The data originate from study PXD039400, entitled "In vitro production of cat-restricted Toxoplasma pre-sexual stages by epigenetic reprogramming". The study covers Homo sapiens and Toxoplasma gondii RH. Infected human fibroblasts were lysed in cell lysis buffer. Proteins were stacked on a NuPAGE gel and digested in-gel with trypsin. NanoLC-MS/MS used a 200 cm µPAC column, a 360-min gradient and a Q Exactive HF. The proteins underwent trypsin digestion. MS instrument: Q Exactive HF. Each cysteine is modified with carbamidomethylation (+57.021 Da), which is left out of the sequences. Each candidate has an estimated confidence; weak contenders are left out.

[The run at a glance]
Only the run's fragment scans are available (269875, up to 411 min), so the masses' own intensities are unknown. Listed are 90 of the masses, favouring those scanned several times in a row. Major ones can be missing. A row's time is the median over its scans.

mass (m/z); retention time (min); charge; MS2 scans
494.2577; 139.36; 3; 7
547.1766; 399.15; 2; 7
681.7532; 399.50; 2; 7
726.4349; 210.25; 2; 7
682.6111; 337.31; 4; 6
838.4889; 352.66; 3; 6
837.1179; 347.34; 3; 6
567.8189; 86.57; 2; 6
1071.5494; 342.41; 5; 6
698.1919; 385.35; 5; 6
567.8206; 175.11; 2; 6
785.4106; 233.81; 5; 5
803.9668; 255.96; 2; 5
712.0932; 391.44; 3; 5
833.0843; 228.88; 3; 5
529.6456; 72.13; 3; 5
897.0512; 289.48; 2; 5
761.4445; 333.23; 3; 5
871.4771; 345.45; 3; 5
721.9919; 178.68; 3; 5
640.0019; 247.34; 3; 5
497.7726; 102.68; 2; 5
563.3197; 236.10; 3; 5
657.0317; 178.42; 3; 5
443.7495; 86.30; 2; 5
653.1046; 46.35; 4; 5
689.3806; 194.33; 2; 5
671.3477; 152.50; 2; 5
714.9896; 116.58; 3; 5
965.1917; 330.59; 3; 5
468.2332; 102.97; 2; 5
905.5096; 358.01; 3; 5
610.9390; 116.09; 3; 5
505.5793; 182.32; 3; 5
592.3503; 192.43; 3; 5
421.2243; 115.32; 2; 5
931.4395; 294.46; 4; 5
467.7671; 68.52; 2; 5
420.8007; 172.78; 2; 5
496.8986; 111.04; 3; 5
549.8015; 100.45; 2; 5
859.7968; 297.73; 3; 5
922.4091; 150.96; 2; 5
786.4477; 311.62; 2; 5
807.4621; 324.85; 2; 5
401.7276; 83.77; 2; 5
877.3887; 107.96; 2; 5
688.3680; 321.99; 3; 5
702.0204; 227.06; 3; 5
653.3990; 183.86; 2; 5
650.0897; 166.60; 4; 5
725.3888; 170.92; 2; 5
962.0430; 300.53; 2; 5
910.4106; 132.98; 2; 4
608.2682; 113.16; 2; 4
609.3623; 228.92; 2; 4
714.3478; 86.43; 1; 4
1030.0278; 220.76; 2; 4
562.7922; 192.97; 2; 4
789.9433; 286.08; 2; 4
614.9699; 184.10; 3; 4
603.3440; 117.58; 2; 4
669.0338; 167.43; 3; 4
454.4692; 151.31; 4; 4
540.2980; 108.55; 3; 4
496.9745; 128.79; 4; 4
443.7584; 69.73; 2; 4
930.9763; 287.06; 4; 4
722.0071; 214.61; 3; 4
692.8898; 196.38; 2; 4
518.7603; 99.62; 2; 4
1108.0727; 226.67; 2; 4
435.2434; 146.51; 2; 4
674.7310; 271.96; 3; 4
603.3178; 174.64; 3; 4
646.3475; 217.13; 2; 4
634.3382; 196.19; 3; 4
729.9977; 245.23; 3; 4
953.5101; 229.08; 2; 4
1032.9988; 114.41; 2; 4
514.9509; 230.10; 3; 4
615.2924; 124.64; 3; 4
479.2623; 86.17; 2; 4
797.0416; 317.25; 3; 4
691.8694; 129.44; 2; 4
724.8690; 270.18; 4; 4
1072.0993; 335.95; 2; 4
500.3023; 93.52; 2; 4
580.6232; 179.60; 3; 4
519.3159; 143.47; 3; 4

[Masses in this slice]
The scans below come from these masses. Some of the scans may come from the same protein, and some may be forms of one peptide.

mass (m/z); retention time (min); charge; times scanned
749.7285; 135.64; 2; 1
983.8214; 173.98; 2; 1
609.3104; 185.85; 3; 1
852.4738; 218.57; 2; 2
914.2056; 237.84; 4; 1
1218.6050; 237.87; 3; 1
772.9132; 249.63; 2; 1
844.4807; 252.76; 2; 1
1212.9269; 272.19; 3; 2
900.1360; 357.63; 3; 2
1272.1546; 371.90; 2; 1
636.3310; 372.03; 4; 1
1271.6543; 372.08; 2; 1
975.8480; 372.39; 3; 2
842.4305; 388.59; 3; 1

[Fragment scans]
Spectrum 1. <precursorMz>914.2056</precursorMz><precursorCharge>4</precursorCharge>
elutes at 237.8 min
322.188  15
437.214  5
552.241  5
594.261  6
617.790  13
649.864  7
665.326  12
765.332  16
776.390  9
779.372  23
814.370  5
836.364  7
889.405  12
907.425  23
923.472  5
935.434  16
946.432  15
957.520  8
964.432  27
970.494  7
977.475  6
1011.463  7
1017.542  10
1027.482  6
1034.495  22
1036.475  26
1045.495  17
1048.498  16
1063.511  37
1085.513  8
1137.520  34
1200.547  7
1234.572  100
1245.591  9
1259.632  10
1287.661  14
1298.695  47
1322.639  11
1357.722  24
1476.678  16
Top candidate: QTLQSFSGDVPVLIVAGNHDVGNAPTEQNLDDFR
Estimated probability: 90%
Peaks accounted for: 322.188: y2, 437.214: y3, 552.241: y4, 665.326: y5, 779.372: y6, 907.425: y7, 1036.475: y8, 1137.520: y9, 1234.572: y10, 617.790: y10^2, 1476.678: y13, 964.432: b9, 1063.511: b10, 1259.632: b12, 889.405: y7-H2O, 946.432: b9-H2O, 1045.495: b10-H2O

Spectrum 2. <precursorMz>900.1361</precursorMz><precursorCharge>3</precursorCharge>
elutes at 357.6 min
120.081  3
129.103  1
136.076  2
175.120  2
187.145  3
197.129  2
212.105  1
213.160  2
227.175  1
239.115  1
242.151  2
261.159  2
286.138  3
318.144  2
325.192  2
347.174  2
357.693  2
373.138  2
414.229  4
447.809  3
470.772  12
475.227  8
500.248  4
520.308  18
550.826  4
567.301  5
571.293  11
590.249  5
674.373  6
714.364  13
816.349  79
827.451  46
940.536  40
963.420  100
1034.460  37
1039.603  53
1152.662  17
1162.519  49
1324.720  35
Top candidate: RQNPAFIIVLGDLVQAFPEDEGNR
Estimated probability: 99%
Peaks accounted for: 175.120: y1, 475.227: y4, 590.249: y5, 816.349: y7, 963.420: y8, 1034.460: y9, 1162.519: y10, 567.301: b5, 714.364: b6, 357.693: b6^2, 827.451: b7, 414.229: b7^2, 940.536: b8, 470.772: b8^2, 1039.603: b9, 520.308: b9^2, 1324.720: b12, 212.105: internal NP, 213.160: internal IV, 227.175: internal II, 261.159: internal FI, 286.138: internal LGD, 347.174: internal QAF, 120.081: imm F

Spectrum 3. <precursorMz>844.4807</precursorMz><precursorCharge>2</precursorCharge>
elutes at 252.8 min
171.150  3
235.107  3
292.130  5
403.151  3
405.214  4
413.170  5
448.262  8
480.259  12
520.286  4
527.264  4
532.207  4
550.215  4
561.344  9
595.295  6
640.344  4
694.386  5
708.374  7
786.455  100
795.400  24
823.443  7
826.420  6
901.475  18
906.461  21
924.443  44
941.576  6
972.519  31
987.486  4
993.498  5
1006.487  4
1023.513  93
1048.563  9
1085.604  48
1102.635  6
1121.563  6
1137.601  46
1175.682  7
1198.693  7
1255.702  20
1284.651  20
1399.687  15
Top candidate: VVSFGIIADPQLGMLK
Estimated probability: 99%
Peaks accounted for: 448.262: y4, 561.344: y5, 786.455: y7, 901.475: y8, 972.519: y9, 1085.604: y10, 1198.693: y11, 1255.702: y12, 171.150: a2, 292.130: internal SFG, 405.214: internal SFGI, 527.264: internal PQLGM

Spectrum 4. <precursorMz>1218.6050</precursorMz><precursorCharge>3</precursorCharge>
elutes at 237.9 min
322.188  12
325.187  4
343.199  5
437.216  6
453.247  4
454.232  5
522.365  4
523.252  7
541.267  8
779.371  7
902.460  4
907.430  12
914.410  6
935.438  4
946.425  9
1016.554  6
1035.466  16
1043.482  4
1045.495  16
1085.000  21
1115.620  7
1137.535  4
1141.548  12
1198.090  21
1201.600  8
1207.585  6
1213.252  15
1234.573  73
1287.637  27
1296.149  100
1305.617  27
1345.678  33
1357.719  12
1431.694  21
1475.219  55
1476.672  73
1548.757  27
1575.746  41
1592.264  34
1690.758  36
The same neutral mass as scan 1, at another charge and at about the same time. The peaks in common include scan 1's y2, y3, y6, y7, y9, y10 and y13.
Top candidate: QTLQSFSGDVPVLIVAGNHDVGNAPTEQNLDDFR
Estimated probability: 99%
Peaks accounted for: 322.188: y2, 437.216: y3, 779.371: y6, 907.430: y7, 1137.535: y9, 1234.573: y10, 1305.617: y11, 1476.672: y13, 1575.746: y14, 1690.758: y15, 914.410: y16^2, 1035.466: y19^2, 1085.000: y20^2, 1141.548: y21^2, 1198.090: y22^2, 1296.149: y24^2, 1345.678: y25^2, 1431.694: y27^2, 1475.219: y28^2, 1548.757: y29^2, 1592.264: y30^2, 343.199: b3, 1287.637: y24-NH3^2, 325.187: b3-H2O, 453.247: b4-H2O, 454.232: b4-NH3, 541.267: b5-NH3, 946.425: b9-H2O, 1045.495: b10-H2O, 1201.600: b24-H2O^2, 522.365: internal PVLIV

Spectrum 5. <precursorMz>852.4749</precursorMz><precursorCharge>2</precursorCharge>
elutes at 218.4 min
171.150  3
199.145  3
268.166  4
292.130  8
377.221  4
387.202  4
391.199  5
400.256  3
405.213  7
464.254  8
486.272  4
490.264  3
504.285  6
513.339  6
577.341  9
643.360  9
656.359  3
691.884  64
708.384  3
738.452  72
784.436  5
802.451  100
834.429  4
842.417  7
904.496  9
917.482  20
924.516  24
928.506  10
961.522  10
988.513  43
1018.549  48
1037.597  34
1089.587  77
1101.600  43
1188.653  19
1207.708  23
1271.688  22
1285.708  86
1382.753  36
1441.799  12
Compared with scan 3, the neutral mass is about 15.99 Da heavier. Shifted by that mass: that scan's y4 to 464.254, y5 to 577.341, y7 to 802.451, y8 to 917.482, y9 to 988.513.
Top candidate: VVSFGIIADPQLGM(ox)LK
Estimated probability: 99%
Peaks accounted for: 464.254: y4, 577.341: y5, 802.451: y7, 917.482: y8, 988.513: y9, 1101.600: y10, 1271.688: y12, 199.145: b2, 490.264: b5, 400.256: y4-CH4SO, 513.339: y5-CH4SO, 738.452: y7-CH4SO, 924.516: y9-CH4SO, 1037.597: y10-CH4SO, 1207.708: y12-CH4SO, 1441.799: y14-CH4SO, 268.166: b3-H2O, 171.150: a2, 292.130: internal SFG, 391.199: internal VSFG, 405.213: internal SFGI
Apparently also in the isolation window: GVYPPVAGGPVYWALR (2+), giving 708.384: y5, 961.522: y8, 1018.549: y9, 1089.587: y10, 1188.653: y11, 1285.708: y12, 1382.753: y13

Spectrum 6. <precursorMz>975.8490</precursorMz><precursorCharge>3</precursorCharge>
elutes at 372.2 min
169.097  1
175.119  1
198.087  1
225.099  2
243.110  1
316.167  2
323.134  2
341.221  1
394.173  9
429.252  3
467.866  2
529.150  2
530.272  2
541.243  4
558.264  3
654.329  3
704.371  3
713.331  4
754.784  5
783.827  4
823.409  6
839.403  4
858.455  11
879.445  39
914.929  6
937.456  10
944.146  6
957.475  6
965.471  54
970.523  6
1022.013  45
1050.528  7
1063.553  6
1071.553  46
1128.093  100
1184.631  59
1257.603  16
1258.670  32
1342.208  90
Top candidate: QNPAFIIVLGDLVQAFPEDEGNRLNR
Estimated probability: 90%
Peaks accounted for: 175.119: y1, 858.455: y7, 879.445: y15^2, 965.471: y17^2, 1022.013: y18^2, 1071.553: y19^2, 1128.093: y20^2, 1184.631: y21^2, 1342.208: y24^2, 243.110: b2, 558.264: b5, 225.099: b2-H2O, 323.134: b3-NH3, 394.173: b4-NH3, 541.243: b5-NH3, 654.329: b6-NH3, 530.272: a5, 169.097: internal PA, 316.167: internal PAF, 429.252: internal PAFI

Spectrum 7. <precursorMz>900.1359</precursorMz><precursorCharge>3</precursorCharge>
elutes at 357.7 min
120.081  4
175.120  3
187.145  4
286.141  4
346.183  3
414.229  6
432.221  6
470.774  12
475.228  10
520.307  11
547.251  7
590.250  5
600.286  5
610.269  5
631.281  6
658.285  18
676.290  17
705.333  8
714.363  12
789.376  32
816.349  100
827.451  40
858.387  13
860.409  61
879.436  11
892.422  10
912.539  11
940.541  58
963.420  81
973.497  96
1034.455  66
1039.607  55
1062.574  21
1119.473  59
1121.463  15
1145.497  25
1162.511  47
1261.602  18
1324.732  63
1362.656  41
The same precursor as scan 2 and at about the same time. Shared peaks include that scan's b12, y1, y4, y5, y7, y8, y9 and y10.
Top candidate: RQNPAFIIVLGDLVQAFPEDEGNR
Estimated probability: 99%
Peaks accounted for: 175.120: y1, 346.183: y3, 475.228: y4, 590.250: y5, 816.349: y7, 963.420: y8, 1034.455: y9, 1162.511: y10, 714.363: b6, 827.451: b7, 414.229: b7^2, 940.541: b8, 470.774: b8^2, 1039.607: b9, 520.307: b9^2, 1324.732: b12, 1145.497: y10-NH3, 912.539: a8, 286.141: internal LGD, 120.081: imm F

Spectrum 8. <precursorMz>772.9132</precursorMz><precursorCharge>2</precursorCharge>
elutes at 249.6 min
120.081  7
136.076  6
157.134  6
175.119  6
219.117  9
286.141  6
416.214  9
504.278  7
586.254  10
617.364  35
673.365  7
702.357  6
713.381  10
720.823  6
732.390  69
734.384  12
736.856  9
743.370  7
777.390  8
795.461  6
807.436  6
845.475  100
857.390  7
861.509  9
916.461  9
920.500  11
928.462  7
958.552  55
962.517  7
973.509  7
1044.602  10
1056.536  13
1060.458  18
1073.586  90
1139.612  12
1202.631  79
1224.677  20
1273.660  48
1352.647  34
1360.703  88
Top candidate: ALSAEDLLDLSELR
Estimated probability: 99%
Peaks accounted for: 175.119: y1, 504.278: y4, 617.364: y5, 732.390: y6, 845.475: y7, 958.552: y8, 1073.586: y9, 1202.631: y10, 1273.660: y11, 1360.703: y12, 928.462: b9, 157.134: a2

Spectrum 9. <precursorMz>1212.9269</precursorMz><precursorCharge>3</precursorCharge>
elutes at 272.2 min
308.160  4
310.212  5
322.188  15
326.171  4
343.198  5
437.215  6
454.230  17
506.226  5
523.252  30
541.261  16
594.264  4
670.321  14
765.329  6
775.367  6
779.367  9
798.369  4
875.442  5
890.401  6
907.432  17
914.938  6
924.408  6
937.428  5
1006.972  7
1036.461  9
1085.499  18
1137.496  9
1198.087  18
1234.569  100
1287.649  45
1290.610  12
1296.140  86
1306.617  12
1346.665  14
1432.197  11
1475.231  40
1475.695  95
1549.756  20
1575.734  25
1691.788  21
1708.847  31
Against scan 4, this peptide measures about 17.03 Da lighter. Recurring here: scan 4's y3, y6, y7, y10, y14, y22^2, y24^2 and y28^2. Moved by the same mass: scan 4's b3 to 326.171.
Top candidate: (pyro)-QTLQSFSGDVPVLIVAGNHDVGNAPTEQNLDDFR
Estimated probability: 90%
Peaks accounted for: 322.188: y2, 437.215: y3, 779.367: y6, 907.432: y7, 1036.461: y8, 1234.569: y10, 1575.734: y14, 1198.087: y22^2, 1296.140: y24^2, 1475.231: y28^2, 326.171: b3, 454.230: b4, 541.261: b5, 775.367: b7, 890.401: y7-NH3, 1287.649: y24-NH3^2, 308.160: b3-H2O, 523.252: b5-H2O, 670.321: b6-H2O, 310.212: internal PVL, 343.198: internal TLQ

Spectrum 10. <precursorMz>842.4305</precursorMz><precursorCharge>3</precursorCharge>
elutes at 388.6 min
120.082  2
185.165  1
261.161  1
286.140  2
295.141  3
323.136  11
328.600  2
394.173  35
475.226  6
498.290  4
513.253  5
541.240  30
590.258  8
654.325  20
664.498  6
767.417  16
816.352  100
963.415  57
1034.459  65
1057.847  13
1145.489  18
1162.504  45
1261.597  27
Against scan 7, the neutral mass is about 173.12 Da lighter. The peaks in common include that scan's y4, y5, y7, y8, y9 and y10. Moved by the same mass: scan 7's b6 to 541.240 (b5 here), b7 to 654.325 (b6 here), b8 to 767.417 (b7 here).
Top candidate: (pyro)-QNPAFIIVLGDLVQAFPEDEGNR
Estimated probability: 99%
Peaks accounted for: 475.226: y4, 590.258: y5, 816.352: y7, 963.415: y8, 1034.459: y9, 1162.504: y10, 1261.597: y11, 323.136: b3, 394.173: b4, 541.240: b5, 654.325: b6, 767.417: b7, 1145.489: y10-NH3, 295.141: a3, 261.161: internal FI, 286.140: internal LGD, 120.082: imm F

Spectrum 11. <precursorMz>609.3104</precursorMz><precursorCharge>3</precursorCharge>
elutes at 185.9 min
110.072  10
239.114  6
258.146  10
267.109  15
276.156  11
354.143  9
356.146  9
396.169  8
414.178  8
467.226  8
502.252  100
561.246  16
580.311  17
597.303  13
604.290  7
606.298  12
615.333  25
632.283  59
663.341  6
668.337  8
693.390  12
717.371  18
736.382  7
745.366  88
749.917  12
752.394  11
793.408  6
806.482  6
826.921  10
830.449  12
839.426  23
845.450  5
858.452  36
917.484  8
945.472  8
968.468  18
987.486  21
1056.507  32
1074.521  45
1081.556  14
Top candidate: HEFFALLESHIPEEK
Estimated probability: 99%
Peaks accounted for: 276.156: y2, 502.252: y4, 615.333: y5, 752.394: y6, 839.426: y7, 968.468: y8, 1081.556: y9, 267.109: b2, 414.178: b3, 561.246: b4, 632.283: b5, 745.366: b6, 858.452: b7, 987.486: b8, 1074.521: b9, 606.298: b10^2, 258.146: y2-H2O, 396.169: b3-H2O, 1056.507: b9-H2O, 239.114: a2, 604.290: a5, 717.371: a6, 354.143: internal ESH, 356.146: internal PEE, 467.226: internal LESH, 110.072: imm H

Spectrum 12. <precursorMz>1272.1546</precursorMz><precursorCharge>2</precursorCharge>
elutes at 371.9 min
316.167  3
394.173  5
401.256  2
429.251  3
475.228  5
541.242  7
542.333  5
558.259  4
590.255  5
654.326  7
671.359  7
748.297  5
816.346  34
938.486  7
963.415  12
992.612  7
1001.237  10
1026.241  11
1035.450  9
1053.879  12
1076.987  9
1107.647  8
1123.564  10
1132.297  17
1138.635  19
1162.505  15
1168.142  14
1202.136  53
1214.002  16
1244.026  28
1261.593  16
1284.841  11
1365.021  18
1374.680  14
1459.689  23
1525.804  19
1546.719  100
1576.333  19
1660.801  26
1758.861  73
Top candidate: QNPAFIIVLGDLVQAFPEDEGNR at M+1
Estimated probability: 98%
Peaks accounted for: 475.228: y4, 590.255: y5, 816.346: y7, 963.415: y8, 1162.505: y10, 1261.593: y11, 1374.680: y12, 1546.719: y14, 1758.861: y16, 558.259: b5, 671.359: b6, 394.173: b4-NH3, 541.242: b5-NH3, 654.326: b6-NH3, 316.167: internal PAF, 429.251: internal PAFI, 542.333: internal PAFII

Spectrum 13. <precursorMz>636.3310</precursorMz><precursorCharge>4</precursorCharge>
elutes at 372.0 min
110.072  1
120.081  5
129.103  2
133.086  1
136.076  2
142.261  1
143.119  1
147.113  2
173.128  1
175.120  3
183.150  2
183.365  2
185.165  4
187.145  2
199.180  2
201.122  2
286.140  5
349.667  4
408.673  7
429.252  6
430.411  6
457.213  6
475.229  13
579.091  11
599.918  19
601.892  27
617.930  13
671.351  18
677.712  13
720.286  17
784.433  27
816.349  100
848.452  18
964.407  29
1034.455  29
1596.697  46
Compared with scan 10, this peptide measures about 17.03 Da heavier. Recurring here: scan 10's y4, y7 and y9. Shifted by that mass: that scan's b6 to 671.351, b7 to 784.433.
Top candidate: QNPAFIIVLGDLVQAFPEDEGNR
Estimated probability: 90%
Peaks accounted for: 175.120: y1, 475.229: y4, 816.349: y7, 408.673: y7^2, 1034.455: y9, 671.351: b6, 784.433: b7, 457.213: y4-H2O, 286.140: internal LGD, 429.252: internal PAFI, 120.081: imm F

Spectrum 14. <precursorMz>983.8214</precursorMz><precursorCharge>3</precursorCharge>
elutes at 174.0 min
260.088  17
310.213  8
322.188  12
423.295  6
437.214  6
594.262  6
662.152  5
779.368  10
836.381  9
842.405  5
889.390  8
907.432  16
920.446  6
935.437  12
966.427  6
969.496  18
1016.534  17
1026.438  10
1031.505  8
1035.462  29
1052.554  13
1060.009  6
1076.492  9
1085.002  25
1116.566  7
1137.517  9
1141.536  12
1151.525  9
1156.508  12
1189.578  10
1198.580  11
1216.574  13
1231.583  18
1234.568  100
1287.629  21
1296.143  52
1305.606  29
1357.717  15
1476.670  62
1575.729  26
Against scan 4, this peptide measures about 704.35 Da lighter. Recurring here: that scan's y10, y11, y13, y14, y19^2, y20^2, y21^2 and y24^2.
Top candidate: SGDVPVLIVAGNHDVGNAPTEQNLDDFR
Estimated probability: 99%
Peaks accounted for: 322.188: y2, 437.214: y3, 779.368: y6, 907.432: y7, 1137.517: y9, 1234.568: y10, 1305.606: y11, 1476.670: y13, 1575.729: y14, 1035.462: y19^2, 1085.002: y20^2, 1141.536: y21^2, 1296.143: y24^2, 260.088: b3, 1076.492: y20-NH3^2, 1189.578: y22-NH3^2, 1287.629: y24-NH3^2, 310.213: internal PVL, 423.295: internal PVLI

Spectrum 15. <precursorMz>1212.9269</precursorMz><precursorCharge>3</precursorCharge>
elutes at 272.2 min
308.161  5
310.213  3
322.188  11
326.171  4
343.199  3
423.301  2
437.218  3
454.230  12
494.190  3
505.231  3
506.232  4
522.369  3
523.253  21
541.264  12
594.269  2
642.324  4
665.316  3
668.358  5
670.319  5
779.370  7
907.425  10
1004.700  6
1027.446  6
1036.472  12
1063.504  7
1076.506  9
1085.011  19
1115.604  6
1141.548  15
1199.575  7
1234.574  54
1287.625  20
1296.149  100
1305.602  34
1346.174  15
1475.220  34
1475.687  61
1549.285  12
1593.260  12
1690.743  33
Same precursor as scan 9 and at about the same time. Recurring here: that scan's y2, y3, y6, y7, y8, y10, y24^2 and y28^2.
Top candidate: (pyro)-QTLQSFSGDVPVLIVAGNHDVGNAPTEQNLDDFR
Estimated probability: 90%
Peaks accounted for: 322.188: y2, 437.218: y3, 779.370: y6, 907.425: y7, 1036.472: y8, 1234.574: y10, 1305.602: y11, 1085.011: y20^2, 1141.548: y21^2, 1296.149: y24^2, 1475.220: y28^2, 326.171: b3, 454.230: b4, 541.264: b5, 1076.506: y20-NH3^2, 1287.625: y24-NH3^2, 308.161: b3-H2O, 523.253: b5-H2O, 670.319: b6-H2O, 310.213: internal PVL, 343.199: internal TLQ, 423.301: internal PVLI, 522.369: internal PVLIV

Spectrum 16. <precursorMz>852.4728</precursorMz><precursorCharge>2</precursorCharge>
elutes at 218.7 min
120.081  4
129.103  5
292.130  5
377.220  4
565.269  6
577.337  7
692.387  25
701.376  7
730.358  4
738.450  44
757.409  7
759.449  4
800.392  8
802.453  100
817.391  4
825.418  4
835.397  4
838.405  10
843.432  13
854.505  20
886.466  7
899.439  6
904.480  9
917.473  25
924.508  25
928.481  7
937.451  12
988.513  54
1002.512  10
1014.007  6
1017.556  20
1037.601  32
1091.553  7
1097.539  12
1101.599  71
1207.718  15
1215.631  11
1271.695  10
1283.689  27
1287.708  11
Same precursor as scan 5 and at about the same time. Recurring here: that scan's y5, y7, y8, y9, y10 and y12.
Top candidate: VVSFGIIADPQLGM(ox)LK
Estimated probability: 90%
Peaks accounted for: 577.337: y5, 802.453: y7, 917.473: y8, 988.513: y9, 1101.599: y10, 1271.695: y12, 129.103: y1-H2O, 738.450: y7-CH4SO, 924.508: y9-CH4SO, 1037.601: y10-CH4SO, 701.376: y13-NH3^2, 292.130: internal SFG, 120.081: imm F
Apparently also in the isolation window: KISELDAFLKEPALNEANLSNLK (3+), giving 757.409: b7, 904.480: b8, 1017.556: b9, 1283.689: y12

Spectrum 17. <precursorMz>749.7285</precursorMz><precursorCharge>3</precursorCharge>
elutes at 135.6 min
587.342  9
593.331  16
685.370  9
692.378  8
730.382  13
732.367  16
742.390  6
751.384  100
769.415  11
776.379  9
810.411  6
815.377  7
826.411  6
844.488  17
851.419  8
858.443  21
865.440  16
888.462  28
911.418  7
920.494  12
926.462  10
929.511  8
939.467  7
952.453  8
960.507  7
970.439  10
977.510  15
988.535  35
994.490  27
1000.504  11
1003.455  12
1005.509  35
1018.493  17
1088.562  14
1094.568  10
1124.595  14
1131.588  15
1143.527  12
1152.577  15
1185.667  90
Top candidate: unknown

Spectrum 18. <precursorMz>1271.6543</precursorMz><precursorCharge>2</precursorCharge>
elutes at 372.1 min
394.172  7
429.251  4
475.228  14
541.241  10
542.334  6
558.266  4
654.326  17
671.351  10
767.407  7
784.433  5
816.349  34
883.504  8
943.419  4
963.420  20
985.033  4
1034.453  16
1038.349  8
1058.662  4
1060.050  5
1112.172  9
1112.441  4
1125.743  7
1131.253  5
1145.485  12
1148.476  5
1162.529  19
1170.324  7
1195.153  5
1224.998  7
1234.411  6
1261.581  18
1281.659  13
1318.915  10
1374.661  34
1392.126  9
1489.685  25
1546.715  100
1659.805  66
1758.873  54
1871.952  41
Same neutral mass as scan 13, in a different charge state and at about the same time. Shared peaks include that scan's b6, b7, y4, y7 and y9.
Top candidate: QNPAFIIVLGDLVQAFPEDEGNR
Estimated probability: 99%
Peaks accounted for: 475.228: y4, 816.349: y7, 963.420: y8, 1034.453: y9, 1162.529: y10, 1261.581: y11, 1374.661: y12, 1489.685: y13, 1546.715: y14, 1659.805: y15, 1758.873: y16, 1871.952: y17, 558.266: b5, 671.351: b6, 784.433: b7, 883.504: b8, 1145.485: y10-NH3, 394.172: b4-NH3, 541.241: b5-NH3, 654.326: b6-NH3, 767.407: b7-NH3, 429.251: internal PAFI, 542.334: internal PAFII

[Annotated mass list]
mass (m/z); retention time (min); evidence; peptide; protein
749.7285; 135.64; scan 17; unknown; -
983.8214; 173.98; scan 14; SGDVPVLIVAGNHDVGNAPTEQNLDDFR; Ser/Thr phosphatase family protein (V5B2A7)
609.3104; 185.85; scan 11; HEFFALLESHIPEEK; Ser/Thr phosphatase family protein (V5B2A7)
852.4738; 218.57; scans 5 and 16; VVSFGIIADPQLGM(ox)LK; Ser/Thr phosphatase family protein (V5B2A7)
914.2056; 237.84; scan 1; QTLQSFSGDVPVLIVAGNHDVGNAPTEQNLDDFR; Ser/Thr phosphatase family protein (V5B2A7)
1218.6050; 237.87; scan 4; QTLQSFSGDVPVLIVAGNHDVGNAPTEQNLDDFR; Ser/Thr phosphatase family protein (V5B2A7)
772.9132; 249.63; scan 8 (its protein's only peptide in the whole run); ALSAEDLLDLSELR; DNL zinc finger protein (B9QB58) (rests on one peptide)
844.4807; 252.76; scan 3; VVSFGIIADPQLGMLK; Ser/Thr phosphatase family protein (V5B2A7)
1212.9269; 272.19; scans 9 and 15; (pyro)-QTLQSFSGDVPVLIVAGNHDVGNAPTEQNLDDFR; Ser/Thr phosphatase family protein (V5B2A7)
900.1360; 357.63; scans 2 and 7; RQNPAFIIVLGDLVQAFPEDEGNR; Ser/Thr phosphatase family protein (V5B2A7)
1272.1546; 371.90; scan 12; QNPAFIIVLGDLVQAFPEDEGNR at M+1; Ser/Thr phosphatase family protein (V5B2A7)
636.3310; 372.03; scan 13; QNPAFIIVLGDLVQAFPEDEGNR; Ser/Thr phosphatase family protein (V5B2A7)
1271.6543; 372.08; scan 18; QNPAFIIVLGDLVQAFPEDEGNR; Ser/Thr phosphatase family protein (V5B2A7)
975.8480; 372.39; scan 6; QNPAFIIVLGDLVQAFPEDEGNRLNR; Ser/Thr phosphatase family protein (V5B2A7)
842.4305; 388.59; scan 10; (pyro)-QNPAFIIVLGDLVQAFPEDEGNR; Ser/Thr phosphatase family protein (V5B2A7)

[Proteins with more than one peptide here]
- Scans 1, 2, 3, 4, 5, 6, 7, 9, 10, 11, 12, 13, 14, 15, 16 and 18: 7 peptides of Ser/Thr phosphatase family protein (TGVEG_222840, V5B2A7, Toxoplasma gondii). These scans cover residues 145-160, 181-207, 216-249 and 413-427 of its 433 residues.